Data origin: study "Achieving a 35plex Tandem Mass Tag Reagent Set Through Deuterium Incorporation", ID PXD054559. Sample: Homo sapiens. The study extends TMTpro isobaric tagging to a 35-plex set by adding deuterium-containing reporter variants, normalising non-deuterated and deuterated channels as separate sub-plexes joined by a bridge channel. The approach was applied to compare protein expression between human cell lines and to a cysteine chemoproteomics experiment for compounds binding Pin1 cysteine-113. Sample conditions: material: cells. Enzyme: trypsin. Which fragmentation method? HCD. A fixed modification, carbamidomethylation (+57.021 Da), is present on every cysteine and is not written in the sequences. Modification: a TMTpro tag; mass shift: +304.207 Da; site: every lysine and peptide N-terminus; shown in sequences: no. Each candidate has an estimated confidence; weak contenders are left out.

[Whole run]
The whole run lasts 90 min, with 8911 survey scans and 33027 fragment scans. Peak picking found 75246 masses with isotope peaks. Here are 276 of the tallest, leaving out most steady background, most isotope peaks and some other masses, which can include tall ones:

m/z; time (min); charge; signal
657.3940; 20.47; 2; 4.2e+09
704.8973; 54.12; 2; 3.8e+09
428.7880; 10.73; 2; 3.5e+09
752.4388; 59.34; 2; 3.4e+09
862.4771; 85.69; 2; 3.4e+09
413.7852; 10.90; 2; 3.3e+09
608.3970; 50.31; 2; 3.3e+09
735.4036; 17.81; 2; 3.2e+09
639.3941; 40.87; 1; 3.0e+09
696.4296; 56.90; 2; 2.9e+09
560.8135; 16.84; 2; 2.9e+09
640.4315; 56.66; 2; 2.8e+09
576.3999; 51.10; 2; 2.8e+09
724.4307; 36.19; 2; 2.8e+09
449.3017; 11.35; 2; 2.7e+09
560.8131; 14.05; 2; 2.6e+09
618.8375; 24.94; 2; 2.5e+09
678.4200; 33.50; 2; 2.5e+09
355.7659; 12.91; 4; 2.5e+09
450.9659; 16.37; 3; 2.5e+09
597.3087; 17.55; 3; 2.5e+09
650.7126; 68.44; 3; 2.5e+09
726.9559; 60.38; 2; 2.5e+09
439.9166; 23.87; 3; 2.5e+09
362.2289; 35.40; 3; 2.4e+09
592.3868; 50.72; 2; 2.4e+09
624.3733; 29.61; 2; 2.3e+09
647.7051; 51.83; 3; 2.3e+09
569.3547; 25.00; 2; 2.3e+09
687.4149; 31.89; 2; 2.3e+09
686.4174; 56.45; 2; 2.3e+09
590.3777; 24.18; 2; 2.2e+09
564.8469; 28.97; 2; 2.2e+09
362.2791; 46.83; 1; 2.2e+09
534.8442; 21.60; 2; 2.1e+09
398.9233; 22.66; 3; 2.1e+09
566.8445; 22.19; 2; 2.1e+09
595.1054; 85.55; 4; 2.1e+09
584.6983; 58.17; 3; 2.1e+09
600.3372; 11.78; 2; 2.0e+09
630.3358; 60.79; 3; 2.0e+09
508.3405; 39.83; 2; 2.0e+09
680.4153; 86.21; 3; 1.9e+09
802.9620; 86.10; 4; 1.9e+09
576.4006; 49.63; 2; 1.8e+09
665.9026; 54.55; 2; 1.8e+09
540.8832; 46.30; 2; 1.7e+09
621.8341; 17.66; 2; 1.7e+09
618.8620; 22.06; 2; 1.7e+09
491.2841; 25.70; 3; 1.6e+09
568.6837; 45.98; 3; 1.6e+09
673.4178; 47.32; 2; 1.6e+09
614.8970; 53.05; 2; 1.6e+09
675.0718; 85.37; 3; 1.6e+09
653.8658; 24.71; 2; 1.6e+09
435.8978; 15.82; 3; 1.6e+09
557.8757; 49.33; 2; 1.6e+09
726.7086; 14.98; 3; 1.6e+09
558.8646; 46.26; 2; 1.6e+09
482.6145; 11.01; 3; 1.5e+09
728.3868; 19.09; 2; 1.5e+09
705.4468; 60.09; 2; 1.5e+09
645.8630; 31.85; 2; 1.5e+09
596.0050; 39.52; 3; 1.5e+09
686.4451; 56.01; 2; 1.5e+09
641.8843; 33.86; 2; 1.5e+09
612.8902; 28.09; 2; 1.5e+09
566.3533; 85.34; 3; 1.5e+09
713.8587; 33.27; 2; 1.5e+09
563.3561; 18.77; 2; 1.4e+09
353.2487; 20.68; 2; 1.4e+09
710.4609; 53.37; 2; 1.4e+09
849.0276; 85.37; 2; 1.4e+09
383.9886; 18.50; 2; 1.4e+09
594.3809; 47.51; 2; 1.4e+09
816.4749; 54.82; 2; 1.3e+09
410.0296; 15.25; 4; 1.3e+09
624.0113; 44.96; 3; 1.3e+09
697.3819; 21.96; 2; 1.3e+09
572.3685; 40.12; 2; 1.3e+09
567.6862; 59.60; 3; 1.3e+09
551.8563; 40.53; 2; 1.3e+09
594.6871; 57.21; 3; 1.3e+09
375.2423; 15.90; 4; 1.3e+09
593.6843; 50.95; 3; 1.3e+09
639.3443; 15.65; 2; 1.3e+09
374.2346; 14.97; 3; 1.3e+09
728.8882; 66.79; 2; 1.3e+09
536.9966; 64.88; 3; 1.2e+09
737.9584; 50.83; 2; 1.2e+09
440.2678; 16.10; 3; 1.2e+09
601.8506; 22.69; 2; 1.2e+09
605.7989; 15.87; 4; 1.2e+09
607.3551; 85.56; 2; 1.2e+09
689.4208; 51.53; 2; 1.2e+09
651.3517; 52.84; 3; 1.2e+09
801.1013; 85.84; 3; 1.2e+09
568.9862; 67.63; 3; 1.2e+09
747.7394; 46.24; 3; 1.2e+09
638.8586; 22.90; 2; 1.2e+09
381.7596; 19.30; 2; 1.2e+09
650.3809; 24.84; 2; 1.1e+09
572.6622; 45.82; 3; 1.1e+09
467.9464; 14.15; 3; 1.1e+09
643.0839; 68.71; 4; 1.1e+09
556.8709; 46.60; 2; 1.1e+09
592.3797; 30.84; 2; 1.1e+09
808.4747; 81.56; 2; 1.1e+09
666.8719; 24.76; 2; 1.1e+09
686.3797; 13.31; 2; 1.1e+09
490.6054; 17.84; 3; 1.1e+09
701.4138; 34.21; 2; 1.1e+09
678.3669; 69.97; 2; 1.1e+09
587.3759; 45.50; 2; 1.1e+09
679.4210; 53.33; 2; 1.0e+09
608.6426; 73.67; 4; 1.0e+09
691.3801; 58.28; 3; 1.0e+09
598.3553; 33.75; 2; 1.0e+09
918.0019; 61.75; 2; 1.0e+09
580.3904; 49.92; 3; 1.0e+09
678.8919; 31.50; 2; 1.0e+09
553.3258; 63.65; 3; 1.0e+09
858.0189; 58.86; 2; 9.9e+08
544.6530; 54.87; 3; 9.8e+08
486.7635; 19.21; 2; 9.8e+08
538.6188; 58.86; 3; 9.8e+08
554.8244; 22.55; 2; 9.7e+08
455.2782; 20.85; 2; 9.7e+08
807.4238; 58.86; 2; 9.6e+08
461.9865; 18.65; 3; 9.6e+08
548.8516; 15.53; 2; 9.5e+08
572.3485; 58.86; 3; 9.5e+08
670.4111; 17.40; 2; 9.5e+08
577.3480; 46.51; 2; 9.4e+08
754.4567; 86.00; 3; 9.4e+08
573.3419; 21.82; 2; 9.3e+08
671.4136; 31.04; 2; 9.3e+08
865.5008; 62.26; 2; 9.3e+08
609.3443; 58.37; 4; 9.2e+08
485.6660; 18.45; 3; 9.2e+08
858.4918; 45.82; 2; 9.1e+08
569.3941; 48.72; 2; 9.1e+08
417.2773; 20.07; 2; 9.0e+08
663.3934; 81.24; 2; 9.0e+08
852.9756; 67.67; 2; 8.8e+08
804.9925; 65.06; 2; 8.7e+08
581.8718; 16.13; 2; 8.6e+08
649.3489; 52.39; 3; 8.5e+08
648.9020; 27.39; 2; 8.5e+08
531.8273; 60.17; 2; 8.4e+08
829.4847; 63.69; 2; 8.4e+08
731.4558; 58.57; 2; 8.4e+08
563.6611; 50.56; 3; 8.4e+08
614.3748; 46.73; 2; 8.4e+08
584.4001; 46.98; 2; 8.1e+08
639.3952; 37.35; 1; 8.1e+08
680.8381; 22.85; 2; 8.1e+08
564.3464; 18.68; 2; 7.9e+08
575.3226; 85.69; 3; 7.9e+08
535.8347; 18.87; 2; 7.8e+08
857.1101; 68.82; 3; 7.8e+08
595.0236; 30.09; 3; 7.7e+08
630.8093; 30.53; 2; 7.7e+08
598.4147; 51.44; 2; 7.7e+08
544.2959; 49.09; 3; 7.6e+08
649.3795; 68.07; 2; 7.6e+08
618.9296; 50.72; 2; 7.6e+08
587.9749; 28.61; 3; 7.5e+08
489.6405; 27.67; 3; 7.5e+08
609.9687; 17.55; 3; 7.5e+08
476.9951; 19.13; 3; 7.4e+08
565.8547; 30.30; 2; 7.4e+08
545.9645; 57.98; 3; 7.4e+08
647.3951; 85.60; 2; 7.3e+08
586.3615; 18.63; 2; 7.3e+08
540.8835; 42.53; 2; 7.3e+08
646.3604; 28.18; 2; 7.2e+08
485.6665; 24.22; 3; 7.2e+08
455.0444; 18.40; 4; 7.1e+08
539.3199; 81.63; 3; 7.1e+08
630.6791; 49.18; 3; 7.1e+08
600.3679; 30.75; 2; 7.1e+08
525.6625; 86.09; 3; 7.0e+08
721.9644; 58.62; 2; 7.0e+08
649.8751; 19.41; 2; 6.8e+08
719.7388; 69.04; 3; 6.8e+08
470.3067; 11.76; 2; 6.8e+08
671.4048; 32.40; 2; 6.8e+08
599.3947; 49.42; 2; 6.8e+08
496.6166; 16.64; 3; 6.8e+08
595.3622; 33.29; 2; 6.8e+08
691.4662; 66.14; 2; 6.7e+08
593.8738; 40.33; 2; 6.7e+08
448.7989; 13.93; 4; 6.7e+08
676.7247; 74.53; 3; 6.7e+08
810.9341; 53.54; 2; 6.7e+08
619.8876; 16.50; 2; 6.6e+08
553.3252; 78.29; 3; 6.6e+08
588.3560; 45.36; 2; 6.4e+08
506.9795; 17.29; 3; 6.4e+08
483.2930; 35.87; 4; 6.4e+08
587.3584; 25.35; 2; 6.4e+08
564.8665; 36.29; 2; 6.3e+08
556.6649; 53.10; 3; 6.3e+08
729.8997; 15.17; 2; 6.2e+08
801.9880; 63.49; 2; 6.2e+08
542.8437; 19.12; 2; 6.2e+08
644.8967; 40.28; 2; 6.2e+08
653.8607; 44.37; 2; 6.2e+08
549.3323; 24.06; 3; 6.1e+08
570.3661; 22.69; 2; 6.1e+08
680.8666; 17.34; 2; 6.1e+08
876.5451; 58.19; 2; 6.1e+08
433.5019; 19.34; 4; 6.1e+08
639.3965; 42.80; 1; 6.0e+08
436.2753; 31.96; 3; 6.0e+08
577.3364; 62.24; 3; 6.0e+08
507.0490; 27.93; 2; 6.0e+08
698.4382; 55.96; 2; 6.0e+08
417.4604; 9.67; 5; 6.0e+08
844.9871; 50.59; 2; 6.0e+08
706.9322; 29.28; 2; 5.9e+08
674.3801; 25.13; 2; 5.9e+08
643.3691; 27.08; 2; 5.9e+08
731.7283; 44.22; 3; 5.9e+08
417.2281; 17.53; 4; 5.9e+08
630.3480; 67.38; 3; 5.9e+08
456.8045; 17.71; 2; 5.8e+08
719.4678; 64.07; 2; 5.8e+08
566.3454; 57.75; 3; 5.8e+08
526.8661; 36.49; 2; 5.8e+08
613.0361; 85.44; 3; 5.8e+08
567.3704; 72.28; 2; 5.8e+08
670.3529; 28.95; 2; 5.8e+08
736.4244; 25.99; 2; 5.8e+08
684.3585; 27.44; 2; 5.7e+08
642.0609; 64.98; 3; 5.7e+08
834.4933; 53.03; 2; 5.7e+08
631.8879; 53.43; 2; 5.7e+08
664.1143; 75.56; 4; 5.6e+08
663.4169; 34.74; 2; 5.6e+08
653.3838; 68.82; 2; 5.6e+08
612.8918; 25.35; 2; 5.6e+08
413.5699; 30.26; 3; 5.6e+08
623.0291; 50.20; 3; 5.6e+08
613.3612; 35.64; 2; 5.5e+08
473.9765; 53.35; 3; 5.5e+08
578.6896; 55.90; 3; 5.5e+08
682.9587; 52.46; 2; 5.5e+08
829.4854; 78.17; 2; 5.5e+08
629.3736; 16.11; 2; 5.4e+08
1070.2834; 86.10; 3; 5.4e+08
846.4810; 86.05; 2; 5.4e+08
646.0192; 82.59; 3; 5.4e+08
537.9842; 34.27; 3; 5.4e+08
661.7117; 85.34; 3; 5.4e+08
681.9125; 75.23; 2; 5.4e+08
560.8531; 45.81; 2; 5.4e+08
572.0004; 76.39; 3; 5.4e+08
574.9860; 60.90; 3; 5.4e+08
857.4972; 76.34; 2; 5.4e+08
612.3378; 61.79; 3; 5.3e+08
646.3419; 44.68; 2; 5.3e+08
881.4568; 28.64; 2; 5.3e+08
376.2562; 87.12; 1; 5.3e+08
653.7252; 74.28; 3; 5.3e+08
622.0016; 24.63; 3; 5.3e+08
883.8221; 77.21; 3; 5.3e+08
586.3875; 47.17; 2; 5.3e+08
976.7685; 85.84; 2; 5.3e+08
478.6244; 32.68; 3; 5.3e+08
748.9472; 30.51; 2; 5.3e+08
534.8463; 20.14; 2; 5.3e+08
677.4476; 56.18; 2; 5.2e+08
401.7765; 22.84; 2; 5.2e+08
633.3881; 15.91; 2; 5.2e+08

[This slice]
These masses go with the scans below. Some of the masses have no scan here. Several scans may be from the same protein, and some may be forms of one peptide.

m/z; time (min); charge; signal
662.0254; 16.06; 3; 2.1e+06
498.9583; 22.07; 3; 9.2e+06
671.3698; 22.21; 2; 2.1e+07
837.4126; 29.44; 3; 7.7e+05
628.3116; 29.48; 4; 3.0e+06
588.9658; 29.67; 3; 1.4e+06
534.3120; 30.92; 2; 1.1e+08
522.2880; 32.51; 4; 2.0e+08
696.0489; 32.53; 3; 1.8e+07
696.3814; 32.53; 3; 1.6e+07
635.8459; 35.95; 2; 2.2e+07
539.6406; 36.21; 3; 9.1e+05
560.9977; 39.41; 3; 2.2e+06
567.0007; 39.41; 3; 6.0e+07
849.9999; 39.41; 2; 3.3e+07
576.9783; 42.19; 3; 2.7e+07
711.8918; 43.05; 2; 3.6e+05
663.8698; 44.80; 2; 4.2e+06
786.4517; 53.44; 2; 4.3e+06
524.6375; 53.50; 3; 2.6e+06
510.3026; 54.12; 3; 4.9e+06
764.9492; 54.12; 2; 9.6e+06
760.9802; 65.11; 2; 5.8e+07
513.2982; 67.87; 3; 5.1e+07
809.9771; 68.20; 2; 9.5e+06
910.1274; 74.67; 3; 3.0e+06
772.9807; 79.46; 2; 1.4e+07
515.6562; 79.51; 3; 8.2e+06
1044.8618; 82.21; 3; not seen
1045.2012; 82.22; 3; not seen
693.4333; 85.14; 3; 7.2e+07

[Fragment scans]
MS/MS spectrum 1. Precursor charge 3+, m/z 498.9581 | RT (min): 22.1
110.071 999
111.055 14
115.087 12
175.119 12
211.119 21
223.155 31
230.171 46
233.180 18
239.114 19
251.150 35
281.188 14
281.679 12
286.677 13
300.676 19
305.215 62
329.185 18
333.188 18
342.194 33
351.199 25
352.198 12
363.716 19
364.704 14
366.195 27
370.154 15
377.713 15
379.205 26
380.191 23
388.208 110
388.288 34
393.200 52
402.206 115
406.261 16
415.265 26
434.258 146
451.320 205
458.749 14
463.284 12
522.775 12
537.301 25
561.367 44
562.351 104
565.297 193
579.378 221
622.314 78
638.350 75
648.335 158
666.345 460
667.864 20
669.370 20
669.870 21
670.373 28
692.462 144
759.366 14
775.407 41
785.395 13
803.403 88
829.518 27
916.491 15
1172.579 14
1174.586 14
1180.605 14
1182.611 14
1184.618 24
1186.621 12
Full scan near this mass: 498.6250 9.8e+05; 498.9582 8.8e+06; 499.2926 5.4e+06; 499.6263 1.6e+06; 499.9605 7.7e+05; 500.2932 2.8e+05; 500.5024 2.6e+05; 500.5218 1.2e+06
Candidate sequences:
  EMTHLQK	0.99
Protein: Structural maintenance of chromosomes protein 1A (SMC1A, Q14683)
Fragment assignments: 110.071 = immonium H | 211.119 = int. TH-CO | 223.155 = int. HL-CO | 239.114 = int. TH | 251.150 = int. HL | 281.679 = y2-NH3++ | 305.215 = whole tag | 352.198 = int. THL | 370.154 = int. MTH | 393.200 = b4-H2O++ | 402.206 = b4++ | 406.261 = a1 | 415.265 = y4++ | 434.258 = b1 | 451.320 = y1 | 458.749 = b5++ | 522.775 = b6++ | 537.301 = a2 | 561.367 = y2-H2O | 562.351 = y2-NH3 | 565.297 = b2 | 579.378 = y2 | 638.350 = a3 | 648.335 = b3-H2O | 666.345 = b3 | 692.462 = y3 | 775.407 = a4 | 785.395 = b4-H2O | 803.403 = b4 | 829.518 = y4 | 916.491 = b5

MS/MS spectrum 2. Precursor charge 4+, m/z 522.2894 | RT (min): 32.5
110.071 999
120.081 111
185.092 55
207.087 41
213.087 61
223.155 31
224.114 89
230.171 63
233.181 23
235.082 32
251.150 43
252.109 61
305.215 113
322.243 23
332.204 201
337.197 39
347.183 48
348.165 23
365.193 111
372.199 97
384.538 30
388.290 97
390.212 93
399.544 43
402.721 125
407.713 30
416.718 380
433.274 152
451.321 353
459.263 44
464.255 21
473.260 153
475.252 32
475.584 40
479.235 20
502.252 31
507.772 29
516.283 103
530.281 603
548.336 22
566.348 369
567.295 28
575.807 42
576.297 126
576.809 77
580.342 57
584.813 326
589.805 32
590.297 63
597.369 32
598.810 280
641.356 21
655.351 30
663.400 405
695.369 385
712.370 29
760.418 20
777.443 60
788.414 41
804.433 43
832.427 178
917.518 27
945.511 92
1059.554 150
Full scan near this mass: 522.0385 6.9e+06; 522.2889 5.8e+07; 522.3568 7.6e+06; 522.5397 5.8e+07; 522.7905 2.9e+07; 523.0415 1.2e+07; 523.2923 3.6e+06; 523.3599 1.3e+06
Candidate sequences:
  QFDHLNHLNPDK	0.99
Protein: Nucleobindin-2 (NUCB2, P80303)
Fragment assignments: 110.071 = immonium H | 120.081 = immonium F | 185.092 = int. PD-CO | 213.087 = int. PD | 223.155 = int. HL-CO | 224.114 = int. NH-CO | 251.150 = int. HL | 252.109 = int. NH | 305.215 = whole tag | 332.204 = y3++ | 365.193 = int. HLN | 399.544 = b7+++ | 407.713 = b4-H2O++ | 416.718 = b4++ | 433.274 = b1 | 451.321 = y1 | 464.255 = b5-H2O++ | 473.260 = b5++ | 475.252 = b9+++ | 475.584 = b9+++ M+1 | 479.235 = int. NHLN | 502.252 = int. HLNH | 530.281 = b6++ | 548.336 = y2-H2O | 566.348 = y2 | 580.342 = b2 | 589.805 = b7-H2O++ | 590.297 = b7-NH3++ | 598.810 = b7++ | 655.351 = b8++ | 663.400 = y3 | 695.369 = b3 | 712.370 = b9++ | 760.418 = y4-NH3 | 777.443 = y4 | 804.433 = a4 | 832.427 = b4 | 917.518 = a5 | 945.511 = b5 | 1059.554 = b6

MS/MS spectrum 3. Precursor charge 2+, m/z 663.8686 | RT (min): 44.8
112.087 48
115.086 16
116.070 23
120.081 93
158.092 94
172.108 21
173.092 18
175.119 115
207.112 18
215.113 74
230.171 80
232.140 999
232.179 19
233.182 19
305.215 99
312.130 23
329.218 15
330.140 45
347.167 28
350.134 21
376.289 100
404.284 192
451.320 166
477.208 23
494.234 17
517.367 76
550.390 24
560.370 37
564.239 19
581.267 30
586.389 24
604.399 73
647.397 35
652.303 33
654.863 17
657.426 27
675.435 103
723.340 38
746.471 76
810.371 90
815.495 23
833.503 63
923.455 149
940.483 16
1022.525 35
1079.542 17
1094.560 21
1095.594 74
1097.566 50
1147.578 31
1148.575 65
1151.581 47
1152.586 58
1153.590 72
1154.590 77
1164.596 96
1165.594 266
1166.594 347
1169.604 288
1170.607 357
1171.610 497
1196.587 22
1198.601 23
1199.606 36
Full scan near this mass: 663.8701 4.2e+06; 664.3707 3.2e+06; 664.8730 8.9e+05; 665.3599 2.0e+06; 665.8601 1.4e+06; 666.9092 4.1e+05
Candidate sequences:
  VLSAASFDGR	0.99
Protein: Protein transport protein Sec31A (SEC31A, O94979)
Fragment assignments: 112.087 = immonium R-NH3 | 120.081 = immonium F | 158.092 = y1-NH3 | 175.119 = y1 | 215.113 = y2-NH3 | 232.140 = y2 | 305.215 = whole tag | 330.140 = y3-NH3 | 347.167 = y3 | 350.134 = int. SFD | 376.289 = a1 | 404.284 = b1 | 477.208 = y4-NH3 | 494.234 = y4 | 517.367 = b2 | 564.239 = y5-NH3 | 581.267 = y5 | 586.389 = b3-H2O | 604.399 = b3 | 652.303 = y6 | 654.863 = p-H2O++ | 657.426 = b4-H2O | 675.435 = b4 | 723.340 = y7 | 746.471 = b5 | 810.371 = y8 | 815.495 = b6-H2O | 833.503 = b6 | 923.455 = y9 | 1095.594 = b8

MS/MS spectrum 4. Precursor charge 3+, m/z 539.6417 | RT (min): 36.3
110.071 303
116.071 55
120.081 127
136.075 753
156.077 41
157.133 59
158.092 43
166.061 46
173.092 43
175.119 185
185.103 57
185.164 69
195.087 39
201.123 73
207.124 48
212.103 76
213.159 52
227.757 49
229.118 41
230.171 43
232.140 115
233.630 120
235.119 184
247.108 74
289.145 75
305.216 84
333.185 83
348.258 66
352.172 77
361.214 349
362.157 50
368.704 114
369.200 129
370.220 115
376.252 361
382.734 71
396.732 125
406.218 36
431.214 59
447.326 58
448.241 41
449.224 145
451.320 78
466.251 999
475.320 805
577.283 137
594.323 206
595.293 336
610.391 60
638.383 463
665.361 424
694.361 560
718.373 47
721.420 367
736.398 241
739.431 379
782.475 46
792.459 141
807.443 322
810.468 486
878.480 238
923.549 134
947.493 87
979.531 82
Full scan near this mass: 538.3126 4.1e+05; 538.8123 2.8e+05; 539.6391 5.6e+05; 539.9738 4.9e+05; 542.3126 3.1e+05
Candidate sequences:
  AVYTALVEPHGR	0.99
Protein: Serine hydroxymethyltransferase, cytosolic (SHMT1, P34896)
Fragment assignments: 110.071 = immonium H | 136.075 = immonium Y | 158.092 = y1-NH3 | 173.092 = int. TA | 175.119 = y1 | 185.103 = y3++ | 185.164 = int. LV-CO | 195.087 = int. HG | 201.123 = int. VE-CO | 207.124 = int. PH-CO | 213.159 = int. LV | 229.118 = int. VE | 232.140 = y2 | 233.630 = y4++ | 235.119 = int. PH | 289.145 = y5-H2O++ | 305.216 = whole tag | 348.258 = a1 | 352.172 = y3-NH3 | 369.200 = y3 | 376.252 = b1 | 447.326 = a2 | 448.241 = y4-H2O | 449.224 = y4-NH3 | 466.251 = y4 | 475.320 = b2 | 577.283 = y5-H2O | 595.293 = y5 | 610.391 = a3 | 638.383 = b3 | 694.361 = y6 | 721.420 = b4-H2O | 739.431 = b4 | 782.475 = a5 | 792.459 = b5-H2O | 807.443 = y7 | 810.468 = b5 | 878.480 = y8 | 923.549 = b6 | 979.531 = y9

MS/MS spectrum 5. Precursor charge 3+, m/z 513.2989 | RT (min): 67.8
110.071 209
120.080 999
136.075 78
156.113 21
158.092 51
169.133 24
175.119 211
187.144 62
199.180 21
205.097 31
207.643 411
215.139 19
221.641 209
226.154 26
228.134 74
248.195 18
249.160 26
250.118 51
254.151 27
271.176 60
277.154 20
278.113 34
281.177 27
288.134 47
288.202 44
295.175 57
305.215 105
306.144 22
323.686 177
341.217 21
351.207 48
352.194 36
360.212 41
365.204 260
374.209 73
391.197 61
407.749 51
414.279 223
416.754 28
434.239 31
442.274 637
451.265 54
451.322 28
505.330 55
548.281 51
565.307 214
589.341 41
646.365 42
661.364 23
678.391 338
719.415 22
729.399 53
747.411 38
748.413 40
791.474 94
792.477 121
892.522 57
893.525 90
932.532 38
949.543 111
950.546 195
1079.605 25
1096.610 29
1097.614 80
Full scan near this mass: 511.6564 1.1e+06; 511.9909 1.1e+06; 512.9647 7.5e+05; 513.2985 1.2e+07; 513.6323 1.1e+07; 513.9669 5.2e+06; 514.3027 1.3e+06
Candidate sequences:
  HFGTILNYLR	0.99
Protein: BTB/POZ domain-containing adapter for CUL3-mediated RhoA degradation protein 1 (KCTD13, Q8WZ19) (or a close relative)
Fragment assignments: 110.071 = immonium H | 120.080 = immonium F | 136.075 = immonium Y | 158.092 = y1-NH3 | 175.119 = y1 | 187.144 = int. TI-CO | 205.097 = int. FG | 215.139 = int. TI | 221.641 = b1++ | 228.134 = int. LN | 249.160 = int. YL-CO | 250.118 = int. NY-CO | 271.176 = y2-NH3 | 277.154 = int. YL | 278.113 = int. NY | 288.134 = int. FGT-H2O | 288.202 = y2 | 295.175 = b2++ | 305.215 = whole tag | 306.144 = int. FGT | 323.686 = b3++ | 341.217 = int. ILN | 365.204 = b4-H2O++ | 374.209 = b4++ | 391.197 = int. LNY | 414.279 = a1 | 434.239 = y3-NH3 | 442.274 = b1 | 451.265 = y3 | 548.281 = y4-NH3 | 565.307 = y4 | 589.341 = b2 | 646.365 = b3 | 661.364 = y5-NH3 | 678.391 = y5 | 719.415 = a4 | 729.399 = b4-H2O | 747.411 = b4 | 791.474 = y6 | 892.522 = y7 | 949.543 = y8 | 1096.610 = y9

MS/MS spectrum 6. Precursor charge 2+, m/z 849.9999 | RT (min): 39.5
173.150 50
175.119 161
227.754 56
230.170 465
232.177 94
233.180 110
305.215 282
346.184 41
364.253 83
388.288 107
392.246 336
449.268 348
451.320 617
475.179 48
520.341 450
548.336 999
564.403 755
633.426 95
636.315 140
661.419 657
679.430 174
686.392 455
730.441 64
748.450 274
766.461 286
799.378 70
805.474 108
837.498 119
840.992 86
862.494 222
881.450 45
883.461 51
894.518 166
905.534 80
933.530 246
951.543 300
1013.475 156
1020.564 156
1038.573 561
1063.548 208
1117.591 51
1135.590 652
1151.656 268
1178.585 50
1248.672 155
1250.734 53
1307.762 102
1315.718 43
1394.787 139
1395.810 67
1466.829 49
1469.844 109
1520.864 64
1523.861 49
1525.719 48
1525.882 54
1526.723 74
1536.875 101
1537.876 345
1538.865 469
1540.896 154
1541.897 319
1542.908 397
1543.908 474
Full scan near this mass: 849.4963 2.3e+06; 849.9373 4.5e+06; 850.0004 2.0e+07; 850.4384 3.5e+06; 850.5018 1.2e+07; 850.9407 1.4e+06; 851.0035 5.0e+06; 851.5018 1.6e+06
Candidate sequences:
  SGVISGGASDLK	0.99
Protein: Structural maintenance of chromosomes protein 1A (SMC1A, Q14683)
Fragment assignments: 305.215 = whole tag | 364.253 = a1 | 392.246 = b1 | 449.268 = b2 | 451.320 = y1 | 520.341 = a3 | 548.336 = b3 | 564.403 = y2 | 633.426 = a4 | 661.419 = b4 | 679.430 = y3 | 730.441 = b5-H2O | 748.450 = b5 | 766.461 = y4 | 805.474 = b6 | 837.498 = y5 | 840.992 = p-H2O++ | 862.494 = b7 | 894.518 = y6 | 905.534 = a8 | 933.530 = b8 | 951.543 = y7 | 1020.564 = b9 | 1038.573 = y8 | 1135.590 = b10 | 1151.656 = y9 | 1248.672 = b11 | 1250.734 = y10
Apparently also in the isolation window: SEDYVDIVQGNR (2+), giving 175.119 = y1 | 346.184 = y3 | 636.315 = b3 | 686.392 = y6 | 799.378 = b4 | 1013.475 = b6 | 1063.548 = y9 | 1178.585 = y10

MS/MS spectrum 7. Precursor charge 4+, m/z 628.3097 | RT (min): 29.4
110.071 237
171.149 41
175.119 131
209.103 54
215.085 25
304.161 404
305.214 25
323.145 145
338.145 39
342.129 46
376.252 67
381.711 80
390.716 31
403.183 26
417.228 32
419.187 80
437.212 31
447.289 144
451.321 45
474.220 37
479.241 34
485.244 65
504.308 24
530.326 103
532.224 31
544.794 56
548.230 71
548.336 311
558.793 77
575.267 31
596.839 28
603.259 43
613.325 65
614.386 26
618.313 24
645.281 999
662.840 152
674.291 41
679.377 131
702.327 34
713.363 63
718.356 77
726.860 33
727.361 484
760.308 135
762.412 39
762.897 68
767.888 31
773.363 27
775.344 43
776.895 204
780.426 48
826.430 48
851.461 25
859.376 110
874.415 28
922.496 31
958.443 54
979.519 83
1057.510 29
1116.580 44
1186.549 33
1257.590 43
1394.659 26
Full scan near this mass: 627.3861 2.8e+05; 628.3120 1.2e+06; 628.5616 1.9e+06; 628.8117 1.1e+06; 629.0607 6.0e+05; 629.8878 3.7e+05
Candidate sequences:
  AATMTAAGHHAEVVVDPEDER	0.99
Protein: Bystin (BYSL, Q13895)
Fragment assignments: 110.071 = immonium H | 175.119 = y1 | 209.103 = int. HA | 304.161 = y2 | 305.214 = whole tag | 323.145 = y5++ | 338.145 = int. HAE | 342.129 = int. DPE | 376.252 = b1 | 403.183 = int. AGHH | 419.187 = y3 | 437.212 = int. HAEV | 447.289 = b2 | 485.244 = b12+++ | 530.326 = b3-H2O | 548.230 = y4 | 548.336 = b3 | 558.793 = b9++ | 618.313 = b10-H2O++ | 645.281 = y5 | 662.840 = b11++ | 679.377 = b4 | 718.356 = b12-H2O++ | 727.361 = b12++ | 760.308 = y6 | 762.412 = b5-H2O | 767.888 = b13-H2O++ | 776.895 = b13++ | 780.426 = b5 | 826.430 = b14++ | 851.461 = b6 | 859.376 = y7 | 922.496 = b7 | 958.443 = y8 | 979.519 = b8 | 1057.510 = y9 | 1116.580 = b9 | 1186.549 = y10 | 1257.590 = y11 | 1394.659 = y12

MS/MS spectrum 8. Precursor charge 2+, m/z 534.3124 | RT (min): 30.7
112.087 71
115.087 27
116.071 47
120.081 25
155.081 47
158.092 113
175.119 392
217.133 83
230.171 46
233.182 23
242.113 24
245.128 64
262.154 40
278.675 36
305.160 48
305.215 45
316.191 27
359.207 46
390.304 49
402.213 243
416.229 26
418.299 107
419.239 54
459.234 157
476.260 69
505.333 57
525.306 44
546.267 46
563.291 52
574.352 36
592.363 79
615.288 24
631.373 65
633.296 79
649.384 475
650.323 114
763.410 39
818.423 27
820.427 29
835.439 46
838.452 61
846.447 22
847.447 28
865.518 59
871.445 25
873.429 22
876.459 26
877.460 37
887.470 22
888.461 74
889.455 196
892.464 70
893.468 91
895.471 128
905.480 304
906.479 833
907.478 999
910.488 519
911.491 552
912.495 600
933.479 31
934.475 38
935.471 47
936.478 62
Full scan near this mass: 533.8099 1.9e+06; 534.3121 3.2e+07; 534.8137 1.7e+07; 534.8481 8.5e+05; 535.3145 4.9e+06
Candidate sequences:
  LSSGPFR	0.99
Protein: DNA (cytosine-5)-methyltransferase 1 (DNMT1, P26358)
Fragment assignments: 112.087 = immonium R-NH3 | 120.081 = immonium F | 158.092 = y1-NH3 | 175.119 = y1 | 242.113 = int. SGP | 305.160 = y2-NH3 | 305.215 = whole tag | 390.304 = a1 | 402.213 = y3-NH3 | 418.299 = b1 | 419.239 = y3 | 459.234 = y4-NH3 | 476.260 = y4 | 505.333 = b2 | 525.306 = p-H2O++ | 546.267 = y5-NH3 | 563.291 = y5 | 574.352 = b3-H2O | 592.363 = b3 | 631.373 = b4-H2O | 633.296 = y6-NH3 | 649.384 = b4 | 650.323 = y6

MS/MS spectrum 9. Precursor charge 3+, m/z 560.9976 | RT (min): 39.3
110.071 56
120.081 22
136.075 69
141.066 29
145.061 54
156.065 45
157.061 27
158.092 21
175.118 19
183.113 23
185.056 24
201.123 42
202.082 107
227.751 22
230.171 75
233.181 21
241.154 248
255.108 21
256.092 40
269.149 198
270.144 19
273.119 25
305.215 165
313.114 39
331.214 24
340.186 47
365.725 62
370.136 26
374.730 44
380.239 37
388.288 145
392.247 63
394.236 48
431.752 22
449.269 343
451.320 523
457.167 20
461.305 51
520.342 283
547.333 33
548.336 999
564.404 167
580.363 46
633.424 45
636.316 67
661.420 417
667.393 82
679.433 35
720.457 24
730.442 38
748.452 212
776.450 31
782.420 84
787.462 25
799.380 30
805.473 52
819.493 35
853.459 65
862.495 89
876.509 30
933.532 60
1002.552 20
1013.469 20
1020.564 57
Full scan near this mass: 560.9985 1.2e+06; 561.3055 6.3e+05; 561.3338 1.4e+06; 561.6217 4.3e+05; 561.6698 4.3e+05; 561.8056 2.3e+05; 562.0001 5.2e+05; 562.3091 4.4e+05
Compared with scan 6, the neutral mass is about 18.01 Da lighter. Shared peaks include that scan's b4, b5, b6, b7, b8, y1, y2 and y3. Shifted by that mass: scan 6's b9 to 1002.552, y5 to 819.493, y6 to 876.509, y8 to 1020.564.
Candidate sequences:
  SGVISGGAS(-18.01)DLK	0.90
Protein: Structural maintenance of chromosomes protein 1A (SMC1A, Q14683)
Fragment assignments: 141.066 = int. AS(-18.01) | 145.061 = int. SG | 157.061 = int. S(-18.01)D-CO | 183.113 = int. IS-H2O | 185.056 = int. S(-18.01)D | 201.123 = int. IS | 202.082 = int. SGG | 255.108 = int. GGAS(-18.01) | 256.092 = int. AS(-18.01)D | 273.119 = int. SGGA | 305.215 = whole tag | 313.114 = int. GAS(-18.01)D | 331.214 = y3-H2O++ | 365.725 = y4-H2O++ | 374.730 = y4++ | 392.247 = b1 | 449.269 = b2 | 451.320 = y1 | 520.342 = a3 | 548.336 = b3 | 564.404 = y2 | 633.424 = a4 | 661.420 = b4 | 679.433 = y3 | 720.457 = a5 | 730.442 = b5-H2O | 748.452 = b5 | 787.462 = b6-H2O | 805.473 = b6 | 819.493 = y5 | 862.495 = b7 | 876.509 = y6 | 933.532 = b8 | 1002.552 = b9 | 1020.564 = y8

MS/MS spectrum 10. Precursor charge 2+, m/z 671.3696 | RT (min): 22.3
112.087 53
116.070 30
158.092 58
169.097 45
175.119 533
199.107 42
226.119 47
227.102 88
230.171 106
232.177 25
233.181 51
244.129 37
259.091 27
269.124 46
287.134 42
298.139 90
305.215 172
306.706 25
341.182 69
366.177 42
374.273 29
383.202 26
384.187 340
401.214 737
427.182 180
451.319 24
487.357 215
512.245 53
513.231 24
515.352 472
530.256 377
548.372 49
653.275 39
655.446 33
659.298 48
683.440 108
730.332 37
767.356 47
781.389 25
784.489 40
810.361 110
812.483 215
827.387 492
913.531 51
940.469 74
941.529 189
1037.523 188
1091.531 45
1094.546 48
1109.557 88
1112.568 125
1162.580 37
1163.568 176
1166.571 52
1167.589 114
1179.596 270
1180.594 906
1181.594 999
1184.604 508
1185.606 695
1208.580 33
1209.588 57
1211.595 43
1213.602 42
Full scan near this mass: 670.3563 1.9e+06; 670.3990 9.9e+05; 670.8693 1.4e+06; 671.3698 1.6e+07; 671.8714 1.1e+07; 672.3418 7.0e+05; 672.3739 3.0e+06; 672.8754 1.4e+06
Candidate sequences:
  PLPAEEPER	0.99
Protein: DNA (cytosine-5)-methyltransferase 1 (DNMT1, P26358)
Fragment assignments: 112.087 = immonium R-NH3 | 158.092 = y1-NH3 | 169.097 = int. PA | 175.119 = y1 | 199.107 = int. EP-CO | 227.102 = int. EP | 259.091 = int. EE | 287.134 = y2-NH3 | 298.139 = int. PAE | 305.215 = whole tag | 374.273 = a1 | 383.202 = y3-H2O | 384.187 = y3-NH3 | 401.214 = y3 | 427.182 = int. PAEE | 487.357 = a2 | 512.245 = y4-H2O | 513.231 = y4-NH3 | 515.352 = b2 | 530.256 = y4 | 653.275 = int. PAEEPE | 655.446 = a4 | 659.298 = y5 | 683.440 = b4 | 730.332 = y6 | 784.489 = a5 | 810.361 = y7-NH3 | 812.483 = b5 | 827.387 = y7 | 913.531 = a6 | 940.469 = y8 | 941.529 = b6

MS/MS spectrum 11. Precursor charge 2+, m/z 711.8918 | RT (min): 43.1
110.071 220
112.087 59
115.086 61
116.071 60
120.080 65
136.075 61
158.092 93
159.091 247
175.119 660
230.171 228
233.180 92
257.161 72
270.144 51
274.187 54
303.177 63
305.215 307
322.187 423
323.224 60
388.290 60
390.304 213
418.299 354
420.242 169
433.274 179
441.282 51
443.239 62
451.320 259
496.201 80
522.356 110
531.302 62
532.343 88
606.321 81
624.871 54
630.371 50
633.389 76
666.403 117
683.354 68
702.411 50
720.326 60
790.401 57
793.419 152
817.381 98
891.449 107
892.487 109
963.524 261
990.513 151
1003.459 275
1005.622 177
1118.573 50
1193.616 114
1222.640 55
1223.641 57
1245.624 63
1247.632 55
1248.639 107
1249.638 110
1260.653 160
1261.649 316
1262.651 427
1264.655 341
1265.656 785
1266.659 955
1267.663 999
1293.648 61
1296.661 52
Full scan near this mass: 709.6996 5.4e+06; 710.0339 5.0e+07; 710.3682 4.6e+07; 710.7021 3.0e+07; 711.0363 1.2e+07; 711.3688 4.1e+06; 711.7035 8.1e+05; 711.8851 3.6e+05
Candidate sequences:
  QVTCVAWVR	0.90
Protein: Periodic tryptophan protein 1 homolog (PWP1, Q13610)
Fragment assignments: 112.087 = immonium R-NH3 | 158.092 = y1-NH3 | 159.091 = immonium W | 175.119 = y1 | 257.161 = y2-NH3 | 274.187 = y2 | 305.215 = whole tag | 433.274 = b1 | 443.239 = y3-NH3 | 531.302 = y4 | 532.343 = b2 | 630.371 = y5 | 633.389 = b3 | 790.401 = y6 | 793.419 = b4 | 891.449 = y7 | 892.487 = b5 | 963.524 = b6 | 990.513 = y8

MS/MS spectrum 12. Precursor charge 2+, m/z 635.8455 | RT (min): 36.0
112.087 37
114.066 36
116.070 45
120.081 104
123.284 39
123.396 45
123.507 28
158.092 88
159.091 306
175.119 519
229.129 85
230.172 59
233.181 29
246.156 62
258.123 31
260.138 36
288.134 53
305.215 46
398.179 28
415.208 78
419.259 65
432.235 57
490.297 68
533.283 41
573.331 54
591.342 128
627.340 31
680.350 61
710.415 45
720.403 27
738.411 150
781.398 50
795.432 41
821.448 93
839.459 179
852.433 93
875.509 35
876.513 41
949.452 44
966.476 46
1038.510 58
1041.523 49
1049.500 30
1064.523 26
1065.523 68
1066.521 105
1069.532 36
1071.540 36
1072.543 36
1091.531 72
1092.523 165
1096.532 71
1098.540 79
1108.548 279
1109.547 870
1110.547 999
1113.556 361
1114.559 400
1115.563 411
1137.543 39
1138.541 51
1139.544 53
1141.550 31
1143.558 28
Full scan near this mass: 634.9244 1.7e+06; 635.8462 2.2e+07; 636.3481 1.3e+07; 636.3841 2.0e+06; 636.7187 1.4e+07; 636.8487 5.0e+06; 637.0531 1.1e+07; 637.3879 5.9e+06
Candidate sequences:
  NATFTWAR	0.99
Protein: Multidrug resistance-associated protein 1 (ABCC1, P33527)
Fragment assignments: 112.087 = immonium R-NH3 | 120.081 = immonium F | 158.092 = y1-NH3 | 159.091 = immonium W | 175.119 = y1 | 229.129 = y2-NH3 | 246.156 = y2 | 305.215 = whole tag | 415.208 = y3-NH3 | 419.259 = b1 | 432.235 = y3 | 490.297 = b2 | 533.283 = y4 | 573.331 = b3-H2O | 591.342 = b3 | 627.340 = p-NH3++ | 680.350 = y5 | 710.415 = a4 | 720.403 = b4-H2O | 738.411 = b4 | 781.398 = y6 | 821.448 = b5-H2O | 839.459 = b5 | 852.433 = y7

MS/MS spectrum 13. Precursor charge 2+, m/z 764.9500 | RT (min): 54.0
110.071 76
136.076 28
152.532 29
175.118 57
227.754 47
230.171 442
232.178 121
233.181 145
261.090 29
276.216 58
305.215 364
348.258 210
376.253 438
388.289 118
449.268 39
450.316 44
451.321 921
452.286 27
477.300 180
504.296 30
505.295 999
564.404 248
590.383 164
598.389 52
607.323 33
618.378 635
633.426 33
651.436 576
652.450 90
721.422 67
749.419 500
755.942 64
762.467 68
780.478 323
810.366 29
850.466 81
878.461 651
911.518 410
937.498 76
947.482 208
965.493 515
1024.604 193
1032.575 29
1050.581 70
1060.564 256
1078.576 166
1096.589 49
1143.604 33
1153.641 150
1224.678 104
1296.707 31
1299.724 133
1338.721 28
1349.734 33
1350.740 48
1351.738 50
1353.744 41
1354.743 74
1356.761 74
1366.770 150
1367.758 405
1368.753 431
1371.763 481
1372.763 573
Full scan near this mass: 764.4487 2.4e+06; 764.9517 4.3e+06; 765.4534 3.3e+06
Candidate sequences:
  AEIMESIK	0.99
Protein: Structural maintenance of chromosomes protein 1A (SMC1A, Q14683)
Fragment assignments: 261.090 = int. ME | 305.215 = whole tag | 348.258 = a1 | 376.253 = b1 | 451.321 = y1 | 477.300 = a2 | 504.296 = y6-NH3++ | 505.295 = b2 | 564.404 = y2 | 590.383 = a3 | 618.378 = b3 | 633.426 = y3-H2O | 651.436 = y3 | 721.422 = a4 | 749.419 = b4 | 755.942 = p-H2O++ | 762.467 = y4-H2O | 780.478 = y4 | 850.466 = a5 | 878.461 = b5 | 911.518 = y5 | 937.498 = a6 | 947.482 = b6-H2O | 965.493 = b6 | 1024.604 = y6 | 1050.581 = a7 | 1060.564 = b7-H2O | 1078.576 = b7 | 1153.641 = y7

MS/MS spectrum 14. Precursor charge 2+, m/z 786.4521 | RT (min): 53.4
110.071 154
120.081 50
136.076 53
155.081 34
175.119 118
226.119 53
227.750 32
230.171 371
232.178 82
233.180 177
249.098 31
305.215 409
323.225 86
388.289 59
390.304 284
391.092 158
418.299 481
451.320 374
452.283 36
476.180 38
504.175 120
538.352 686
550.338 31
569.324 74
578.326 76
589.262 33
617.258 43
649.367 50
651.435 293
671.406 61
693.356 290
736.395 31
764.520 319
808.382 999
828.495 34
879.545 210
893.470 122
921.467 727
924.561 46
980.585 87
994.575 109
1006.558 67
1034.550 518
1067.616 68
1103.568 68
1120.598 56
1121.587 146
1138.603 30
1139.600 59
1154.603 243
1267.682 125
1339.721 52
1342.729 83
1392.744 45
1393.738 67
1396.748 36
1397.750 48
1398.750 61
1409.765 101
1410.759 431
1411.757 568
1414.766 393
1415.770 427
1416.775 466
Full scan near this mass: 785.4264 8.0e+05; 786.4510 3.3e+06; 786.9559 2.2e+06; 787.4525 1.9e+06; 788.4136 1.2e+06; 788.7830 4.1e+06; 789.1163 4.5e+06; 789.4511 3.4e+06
Candidate sequences:
  ICDDLISK	0.99
Protein: Transforming acidic coiled-coil-containing protein 3 (TACC3, Q9Y6A5)
Fragment assignments: 305.215 = whole tag | 390.304 = a1 | 391.092 = int. CDD | 418.299 = b1 | 451.320 = y1 | 504.175 = int. CDDL | 538.352 = y2 | 550.338 = a2 | 578.326 = b2 | 651.435 = y3 | 693.356 = b3 | 764.520 = y4 | 808.382 = b4 | 879.545 = y5 | 893.470 = a5 | 921.467 = b5 | 994.575 = y6 | 1006.558 = a6 | 1034.550 = b6 | 1103.568 = b7-H2O | 1121.587 = b7 | 1154.603 = y7

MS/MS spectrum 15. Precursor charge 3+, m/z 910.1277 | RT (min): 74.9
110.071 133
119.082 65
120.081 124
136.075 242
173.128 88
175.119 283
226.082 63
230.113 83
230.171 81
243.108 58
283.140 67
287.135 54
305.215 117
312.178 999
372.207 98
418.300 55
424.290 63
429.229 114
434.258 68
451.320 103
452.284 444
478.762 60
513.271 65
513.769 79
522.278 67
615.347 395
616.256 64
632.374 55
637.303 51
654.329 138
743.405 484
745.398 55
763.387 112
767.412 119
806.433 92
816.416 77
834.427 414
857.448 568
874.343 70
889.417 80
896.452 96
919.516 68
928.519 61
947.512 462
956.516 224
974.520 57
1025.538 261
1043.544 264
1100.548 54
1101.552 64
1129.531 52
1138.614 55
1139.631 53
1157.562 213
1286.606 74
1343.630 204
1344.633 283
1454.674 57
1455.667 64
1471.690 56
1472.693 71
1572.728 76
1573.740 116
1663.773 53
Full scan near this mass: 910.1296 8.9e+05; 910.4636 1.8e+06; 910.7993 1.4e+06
Candidate sequences:
  FYQNVSITQGEGGFEINLDHR	0.99
Protein: ATP synthase mitochondrial F1 complex assembly factor 2 (ATPAF2, Q8N5M1)
Fragment assignments: 110.071 = immonium H | 120.081 = immonium F | 136.075 = immonium Y | 175.119 = y1 | 230.113 = int. TQ | 243.108 = int. QN | 287.135 = int. TQG | 305.215 = whole tag | 312.178 = y2 | 424.290 = a1 | 452.284 = b1 | 522.278 = y4-H2O | 615.347 = b2 | 637.303 = y5-NH3 | 654.329 = y5 | 743.405 = b3 | 767.412 = y6 | 857.448 = b4 | 896.452 = y7 | 928.519 = a5 | 956.516 = b5 | 1025.538 = b6-H2O | 1043.544 = b6 | 1100.548 = y9 | 1101.552 = y9 M+1 | 1138.614 = b7-H2O | 1157.562 = y10 | 1286.606 = y11 | 1343.630 = y12 | 1344.633 = y12 M+1 | 1454.674 = y13-NH3 | 1455.667 = y13-NH3 M+1 | 1471.690 = y13 | 1472.693 = y13 M+1 | 1572.728 = y14 | 1573.740 = y14 M+1

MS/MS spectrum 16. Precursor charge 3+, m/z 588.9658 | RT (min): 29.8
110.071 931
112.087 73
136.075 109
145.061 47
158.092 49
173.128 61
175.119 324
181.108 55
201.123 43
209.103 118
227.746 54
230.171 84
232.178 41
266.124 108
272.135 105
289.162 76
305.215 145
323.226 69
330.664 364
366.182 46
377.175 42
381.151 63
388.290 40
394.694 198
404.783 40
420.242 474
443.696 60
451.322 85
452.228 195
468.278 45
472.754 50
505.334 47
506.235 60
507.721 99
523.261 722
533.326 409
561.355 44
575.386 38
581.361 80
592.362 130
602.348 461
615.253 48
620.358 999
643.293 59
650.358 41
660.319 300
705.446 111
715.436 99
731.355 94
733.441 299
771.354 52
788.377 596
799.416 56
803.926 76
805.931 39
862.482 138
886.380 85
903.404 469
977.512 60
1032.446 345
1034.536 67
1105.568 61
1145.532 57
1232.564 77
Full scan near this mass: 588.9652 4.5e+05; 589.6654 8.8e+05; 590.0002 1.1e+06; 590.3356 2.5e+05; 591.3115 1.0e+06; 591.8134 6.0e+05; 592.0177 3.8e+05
Candidate sequences:
  DLSLEN(+0.98)GAHAYNR	0.99
Protein: DNA (cytosine-5)-methyltransferase 1 (DNMT1, P26358)
Fragment assignments: 110.071 = immonium H | 112.087 = immonium R-NH3 | 136.075 = immonium Y | 158.092 = y1-NH3 | 173.128 = int. LS-CO | 175.119 = y1 | 181.108 = int. AH-CO | 201.123 = int. LS | 209.103 = int. AH | 266.124 = int. GAH | 272.135 = y2-NH3 | 289.162 = y2 | 305.215 = whole tag | 330.664 = y5++ | 366.182 = y6++ | 381.151 = int. N(+0.98)GAH | 394.694 = y7++ | 420.242 = b1 | 443.696 = y8-NH3++ | 452.228 = y3 | 505.334 = a2 | 506.235 = y4-NH3 | 507.721 = y9-H2O++ | 523.261 = y4 | 533.326 = b2 | 592.362 = a3 | 602.348 = b3-H2O | 620.358 = b3 | 643.293 = y5-NH3 | 660.319 = y5 | 705.446 = a4 | 715.436 = b4-H2O | 731.355 = y6 | 733.441 = b4 | 771.354 = y7-NH3 | 788.377 = y7 | 862.482 = b5 | 886.380 = y8-NH3 | 903.404 = y8 | 977.512 = b6 | 1032.446 = y9 | 1034.536 = b7 | 1105.568 = b8 | 1145.532 = y10 | 1232.564 = y11

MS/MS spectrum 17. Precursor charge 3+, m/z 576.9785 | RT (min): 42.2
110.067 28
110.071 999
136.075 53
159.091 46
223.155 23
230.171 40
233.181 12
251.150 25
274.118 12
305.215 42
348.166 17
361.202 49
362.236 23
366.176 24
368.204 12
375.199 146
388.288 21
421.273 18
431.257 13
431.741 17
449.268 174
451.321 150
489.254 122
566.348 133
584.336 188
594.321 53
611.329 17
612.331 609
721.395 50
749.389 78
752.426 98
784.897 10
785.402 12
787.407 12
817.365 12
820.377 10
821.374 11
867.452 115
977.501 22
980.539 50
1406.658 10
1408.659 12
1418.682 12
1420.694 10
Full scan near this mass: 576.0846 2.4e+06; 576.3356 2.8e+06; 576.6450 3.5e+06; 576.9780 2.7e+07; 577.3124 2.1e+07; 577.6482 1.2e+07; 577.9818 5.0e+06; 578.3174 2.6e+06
Candidate sequences:
  GSYHLDWDK	0.99
Protein: Transforming acidic coiled-coil-containing protein 3 (TACC3, Q9Y6A5)
Fragment assignments: 110.071 = immonium H | 136.075 = immonium Y | 159.091 = immonium W | 223.155 = int. HL-CO | 251.150 = int. HL | 305.215 = whole tag | 362.236 = b1 | 366.176 = int. HLD | 368.204 = y3-NH3++ | 375.199 = b4++ | 421.273 = a2 | 431.257 = b2-H2O | 431.741 = b5++ | 449.268 = b2 | 451.321 = y1 | 489.254 = b6++ | 566.348 = y2 | 584.336 = a3 | 594.321 = b3-H2O | 612.331 = b3 | 721.395 = a4 | 749.389 = b4 | 752.426 = y3 | 867.452 = y4 | 977.501 = b6 | 980.539 = y5

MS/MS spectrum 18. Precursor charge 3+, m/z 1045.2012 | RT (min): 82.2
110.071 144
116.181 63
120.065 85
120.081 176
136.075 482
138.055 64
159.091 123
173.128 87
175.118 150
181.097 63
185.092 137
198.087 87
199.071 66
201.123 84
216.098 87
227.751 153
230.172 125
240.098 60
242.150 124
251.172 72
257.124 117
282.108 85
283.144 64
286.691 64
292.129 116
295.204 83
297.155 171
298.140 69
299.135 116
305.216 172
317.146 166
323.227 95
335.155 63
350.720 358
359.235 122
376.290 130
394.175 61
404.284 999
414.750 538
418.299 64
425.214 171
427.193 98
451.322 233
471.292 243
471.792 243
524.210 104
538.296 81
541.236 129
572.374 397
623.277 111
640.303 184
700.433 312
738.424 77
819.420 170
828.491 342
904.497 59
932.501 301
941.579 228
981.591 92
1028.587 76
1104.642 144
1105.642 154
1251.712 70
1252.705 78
Candidate sequences:
  VPAQQLYFTTPSNQNVYQVDSLQST selected as M+1	0.85
Protein: Dual specificity protein phosphatase 6 (DUSP6, Q16828)
Fragment assignments: 120.065 = y1 | 120.081 = immonium F | 136.075 = immonium Y | 297.155 = int. PAQ | 299.135 = int. PSN | 305.216 = whole tag | 317.146 = y3-H2O | 335.155 = y3 | 376.290 = a1 | 404.284 = b1 | 425.214 = int. PAQQ | 427.193 = int. PSNQ | 538.296 = int. PAQQL | 541.236 = int. PSNQN | 572.374 = b3 | 640.303 = int. PSNQNV | 700.433 = b4 | 828.491 = b5 | 941.579 = b6 | 1104.642 = b7 | 1105.642 = b7 M+1 | 1251.712 = b8 | 1252.705 = b8 M+1

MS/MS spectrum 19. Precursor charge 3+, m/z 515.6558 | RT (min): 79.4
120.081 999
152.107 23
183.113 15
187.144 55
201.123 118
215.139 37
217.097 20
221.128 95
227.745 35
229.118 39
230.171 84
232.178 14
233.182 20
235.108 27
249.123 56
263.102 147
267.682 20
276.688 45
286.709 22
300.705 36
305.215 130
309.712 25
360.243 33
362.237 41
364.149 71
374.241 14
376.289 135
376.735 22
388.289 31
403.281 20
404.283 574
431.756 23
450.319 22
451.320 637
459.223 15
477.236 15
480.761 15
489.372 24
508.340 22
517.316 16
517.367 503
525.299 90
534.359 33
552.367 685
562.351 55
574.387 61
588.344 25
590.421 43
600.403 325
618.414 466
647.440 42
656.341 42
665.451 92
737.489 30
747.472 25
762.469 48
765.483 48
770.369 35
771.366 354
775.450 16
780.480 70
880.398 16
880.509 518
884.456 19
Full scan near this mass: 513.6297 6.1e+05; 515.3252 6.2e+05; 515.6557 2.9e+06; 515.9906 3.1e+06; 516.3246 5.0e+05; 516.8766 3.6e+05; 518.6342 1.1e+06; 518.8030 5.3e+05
Candidate sequences:
  VLTFDLTK	0.99
Protein: Structural maintenance of chromosomes protein 1A (SMC1A, Q14683)
Fragment assignments: 120.081 = immonium F | 187.144 = int. LT-CO | 201.123 = int. DL-CO | 215.139 = int. LT | 221.128 = int. TF-CO | 229.118 = int. DL | 235.108 = int. FD-CO | 249.123 = int. TF | 263.102 = int. FD | 267.682 = y2-H2O++ | 276.688 = y2++ | 305.215 = whole tag | 364.149 = int. TFD | 376.289 = a1 | 404.283 = b1 | 451.320 = y1 | 477.236 = int. LTFD | 489.372 = a2 | 517.367 = b2 | 534.359 = y2-H2O | 552.367 = y2 | 590.421 = a3 | 600.403 = b3-H2O | 618.414 = b3 | 647.440 = y3-H2O | 665.451 = y3 | 737.489 = a4 | 747.472 = b4-H2O | 762.469 = y4-H2O | 765.483 = b4 | 780.480 = y4 | 880.509 = b5

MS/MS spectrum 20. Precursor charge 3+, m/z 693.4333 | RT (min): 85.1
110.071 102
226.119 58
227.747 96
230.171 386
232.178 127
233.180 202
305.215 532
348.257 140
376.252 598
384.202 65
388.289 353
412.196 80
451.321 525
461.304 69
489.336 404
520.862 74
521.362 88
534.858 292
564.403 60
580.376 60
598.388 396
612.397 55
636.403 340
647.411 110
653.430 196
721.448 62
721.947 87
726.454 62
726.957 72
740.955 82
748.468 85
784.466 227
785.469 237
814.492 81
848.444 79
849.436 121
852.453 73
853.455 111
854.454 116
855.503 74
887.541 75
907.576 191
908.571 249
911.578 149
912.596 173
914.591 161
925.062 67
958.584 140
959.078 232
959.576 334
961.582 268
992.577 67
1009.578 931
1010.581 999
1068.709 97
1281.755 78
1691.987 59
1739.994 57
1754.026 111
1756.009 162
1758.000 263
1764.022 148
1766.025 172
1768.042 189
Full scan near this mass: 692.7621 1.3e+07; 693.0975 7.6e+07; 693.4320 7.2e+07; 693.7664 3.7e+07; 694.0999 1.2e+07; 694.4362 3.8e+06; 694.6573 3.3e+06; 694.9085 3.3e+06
Candidate sequences:
  ALFKPGAWFK selected as M+1	0.99
Protein: Bystin (BYSL, Q13895)
Fragment assignments: 226.119 = int. PGA | 305.215 = whole tag | 348.257 = a1 | 376.252 = b1 | 412.196 = int. PGAW | 451.321 = y1 | 489.336 = b2 | 534.858 = b4++ | 580.376 = y2-H2O | 598.388 = y2 | 636.403 = b3 | 647.411 = b7++ | 721.448 = y7++ | 721.947 = y7++ M+1 | 784.466 = y3 | 785.469 = y3 M+1 | 855.503 = y4 | 1009.578 = y6 | 1010.581 = y6 M+1 | 1068.709 = b4

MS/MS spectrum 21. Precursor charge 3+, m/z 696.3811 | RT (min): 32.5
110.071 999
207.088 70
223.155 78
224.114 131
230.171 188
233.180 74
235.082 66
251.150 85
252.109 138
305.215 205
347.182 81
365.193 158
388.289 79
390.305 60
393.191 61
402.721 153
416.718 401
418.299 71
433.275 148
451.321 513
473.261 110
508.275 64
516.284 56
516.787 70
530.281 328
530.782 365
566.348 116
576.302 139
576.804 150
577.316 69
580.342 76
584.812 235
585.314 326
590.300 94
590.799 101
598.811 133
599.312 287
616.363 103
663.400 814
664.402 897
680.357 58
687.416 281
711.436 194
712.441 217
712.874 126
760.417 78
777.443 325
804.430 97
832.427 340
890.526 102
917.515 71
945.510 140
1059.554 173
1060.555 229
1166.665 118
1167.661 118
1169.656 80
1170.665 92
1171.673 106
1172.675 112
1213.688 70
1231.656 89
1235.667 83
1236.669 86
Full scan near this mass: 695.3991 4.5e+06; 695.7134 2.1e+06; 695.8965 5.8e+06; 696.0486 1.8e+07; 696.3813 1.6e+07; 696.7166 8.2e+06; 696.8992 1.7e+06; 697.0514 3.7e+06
Candidate sequences:
  QFDHLNHLNPDK selected as M+1	0.98
Protein: Nucleobindin-2 (NUCB2, P80303)
Fragment assignments: 110.071 = immonium H | 223.155 = int. HL-CO | 224.114 = int. NH-CO | 251.150 = int. HL | 252.109 = int. NH | 305.215 = whole tag | 365.193 = int. HLN | 416.718 = b4++ | 433.275 = b1 | 451.321 = y1 | 473.261 = b5++ | 530.281 = b6++ | 530.782 = b6++ M+1 | 566.348 = y2 | 580.342 = b2 | 590.300 = b7-NH3++ | 590.799 = b7-NH3++ M+1 | 598.811 = b7++ | 599.312 = b7++ M+1 | 663.400 = y3 | 664.402 = y3 M+1 | 760.417 = y4-NH3 | 777.443 = y4 | 804.430 = a4 | 832.427 = b4 | 890.526 = y5 | 917.515 = a5 | 945.510 = b5 | 1059.554 = b6 | 1060.555 = b6 M+1

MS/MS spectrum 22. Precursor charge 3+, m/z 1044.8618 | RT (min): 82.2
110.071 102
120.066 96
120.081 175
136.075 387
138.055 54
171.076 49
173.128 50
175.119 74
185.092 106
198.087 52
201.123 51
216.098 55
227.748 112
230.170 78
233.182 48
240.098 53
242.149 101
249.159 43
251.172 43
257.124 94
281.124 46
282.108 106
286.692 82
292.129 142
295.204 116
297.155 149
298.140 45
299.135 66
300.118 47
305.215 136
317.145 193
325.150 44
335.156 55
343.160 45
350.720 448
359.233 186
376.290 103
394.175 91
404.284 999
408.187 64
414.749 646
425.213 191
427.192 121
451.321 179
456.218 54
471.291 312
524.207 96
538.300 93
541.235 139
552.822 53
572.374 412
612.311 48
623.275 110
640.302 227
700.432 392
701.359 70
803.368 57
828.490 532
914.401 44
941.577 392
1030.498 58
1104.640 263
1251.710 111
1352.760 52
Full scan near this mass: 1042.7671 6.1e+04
Candidate sequences:
  VPAQQLYFTTPSNQNVYQVDSLQST	0.90
Protein: Dual specificity protein phosphatase 6 (DUSP6, Q16828)
Fragment assignments: 120.066 = y1 | 120.081 = immonium F | 136.075 = immonium Y | 173.128 = int. SL-CO | 185.092 = int. PS | 198.087 = int. QS-H2O | 201.123 = int. SL | 216.098 = int. QS | 242.149 = int. QL | 257.124 = int. QQ | 281.124 = int. PSN-H2O | 292.129 = int. YQ | 297.155 = int. PAQ | 299.135 = int. PSN | 305.215 = whole tag | 317.145 = y3-H2O | 335.156 = y3 | 343.160 = int. QVD | 376.290 = a1 | 404.284 = b1 | 425.213 = int. PAQQ | 427.192 = int. PSNQ | 456.218 = int. NQNV | 538.300 = int. PAQQL | 541.235 = int. PSNQN | 572.374 = b3 | 640.302 = int. PSNQNV | 700.432 = b4 | 701.359 = int. PAQQLY | 828.490 = b5 | 941.577 = b6 | 1104.640 = b7 | 1251.710 = b8 | 1352.760 = b9

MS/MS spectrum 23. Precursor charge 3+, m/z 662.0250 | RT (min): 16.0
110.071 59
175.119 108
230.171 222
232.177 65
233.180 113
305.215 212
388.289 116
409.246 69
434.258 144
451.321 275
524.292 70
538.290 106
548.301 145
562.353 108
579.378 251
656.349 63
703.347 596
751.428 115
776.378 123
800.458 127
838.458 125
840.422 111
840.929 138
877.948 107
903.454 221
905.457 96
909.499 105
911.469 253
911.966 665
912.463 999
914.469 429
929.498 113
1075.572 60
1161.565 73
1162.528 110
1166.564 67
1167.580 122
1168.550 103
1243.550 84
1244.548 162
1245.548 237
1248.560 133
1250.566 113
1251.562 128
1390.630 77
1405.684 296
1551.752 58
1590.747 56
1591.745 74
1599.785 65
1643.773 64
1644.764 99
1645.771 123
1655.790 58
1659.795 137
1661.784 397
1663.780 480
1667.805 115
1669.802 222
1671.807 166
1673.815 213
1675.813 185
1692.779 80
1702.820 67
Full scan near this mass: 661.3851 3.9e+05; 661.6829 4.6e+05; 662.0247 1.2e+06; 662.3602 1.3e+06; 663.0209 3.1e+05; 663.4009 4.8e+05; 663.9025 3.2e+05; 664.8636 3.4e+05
Candidate sequences:
  ENLREEASGDQK	0.99
Protein: RE1-silencing transcription factor (REST, Q13127)
Fragment assignments: 305.215 = whole tag | 409.246 = b4++ | 434.258 = b1 | 451.321 = y1 | 538.290 = b6++ | 548.301 = b2 | 562.353 = y2-NH3 | 579.378 = y2 | 656.349 = p-NH3+++ | 703.347 = b10++ | 751.428 = y4 | 800.458 = b4-NH3 | 838.458 = y5 | 909.499 = y6 | 929.498 = b5-NH3 | 1075.572 = b6 | 1167.580 = y8 | 1405.684 = b10

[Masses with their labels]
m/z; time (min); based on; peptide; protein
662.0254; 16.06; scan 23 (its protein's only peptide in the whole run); ENLREEASGDQK; REST (rests on one peptide)
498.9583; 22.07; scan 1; EMTHLQK; SMC1A
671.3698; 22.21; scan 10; PLPAEEPER; DNMT1
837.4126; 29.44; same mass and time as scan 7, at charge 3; AATMTAAGHHAEVVVDPEDER; BYSL
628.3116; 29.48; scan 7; AATMTAAGHHAEVVVDPEDER; BYSL
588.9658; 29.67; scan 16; DLSLEN(+0.98)GAHAYNR; DNMT1
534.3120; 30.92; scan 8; LSSGPFR; DNMT1
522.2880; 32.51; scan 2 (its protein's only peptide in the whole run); QFDHLNHLNPDK; NUCB2 (rests on one peptide)
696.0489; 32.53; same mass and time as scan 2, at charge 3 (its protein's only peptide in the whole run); QFDHLNHLNPDK; NUCB2 (rests on one peptide)
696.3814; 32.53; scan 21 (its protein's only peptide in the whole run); QFDHLNHLNPDK selected as M+1; NUCB2 (rests on one peptide)
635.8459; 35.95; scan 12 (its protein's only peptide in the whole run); NATFTWAR; ABCC1 (rests on one peptide)
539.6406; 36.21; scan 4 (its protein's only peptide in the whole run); AVYTALVEPHGR; SHMT1 (rests on one peptide)
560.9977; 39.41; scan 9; SGVISGGAS(-18.01)DLK; SMC1A
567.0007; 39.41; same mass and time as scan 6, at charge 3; SGVISGGASDLK; SMC1A
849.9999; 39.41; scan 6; SGVISGGASDLK; SMC1A
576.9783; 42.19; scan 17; GSYHLDWDK; TACC3
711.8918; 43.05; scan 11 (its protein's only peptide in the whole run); QVTCVAWVR; PWP1 (rests on one peptide)
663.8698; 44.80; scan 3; VLSAASFDGR; SEC31A
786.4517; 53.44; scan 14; ICDDLISK; TACC3
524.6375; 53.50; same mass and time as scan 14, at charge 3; ICDDLISK; TACC3
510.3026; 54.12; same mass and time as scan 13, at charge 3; AEIMESIK; SMC1A
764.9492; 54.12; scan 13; AEIMESIK; SMC1A
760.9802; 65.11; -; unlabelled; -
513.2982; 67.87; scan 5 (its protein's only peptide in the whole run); HFGTILNYLR; KCTD13 (or a close relative) (rests on one peptide)
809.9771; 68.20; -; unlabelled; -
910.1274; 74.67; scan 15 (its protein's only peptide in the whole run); FYQNVSITQGEGGFEINLDHR; ATPAF2 (rests on one peptide)
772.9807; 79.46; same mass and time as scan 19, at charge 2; VLTFDLTK; SMC1A
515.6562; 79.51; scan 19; VLTFDLTK; SMC1A
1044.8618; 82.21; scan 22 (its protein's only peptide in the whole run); VPAQQLYFTTPSNQNVYQVDSLQST; DUSP6 (rests on one peptide)
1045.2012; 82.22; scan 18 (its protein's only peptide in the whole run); VPAQQLYFTTPSNQNVYQVDSLQST selected as M+1; DUSP6 (rests on one peptide)
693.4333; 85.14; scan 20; ALFKPGAWFK selected as M+1; BYSL

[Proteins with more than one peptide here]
- Scans 1, 6, 9, 13 and 19: 4 peptides of Structural maintenance of chromosomes protein 1A (SMC1A, Q14683). These scans cover residues 501-508, 649-660, 904-910 and 1215-1222 of its 1233 residues.
- Scans 7 and 20: 2 peptides of Bystin (BYSL, Q13895). These scans cover residues 111-131 and 279-288 of its 437 residues.
- Scans 8, 10 and 16: 3 peptides of DNA (cytosine-5)-methyltransferase 1 (DNMT1, P26358). These scans cover residues 89-101, 216-224 and 1357-1363 of its 1616 residues.
- Scans 14 and 17: 2 peptides of Transforming acidic coiled-coil-containing protein 3 (TACC3, Q9Y6A5). These scans cover residues 401-409 and 827-834 of its 838 residues.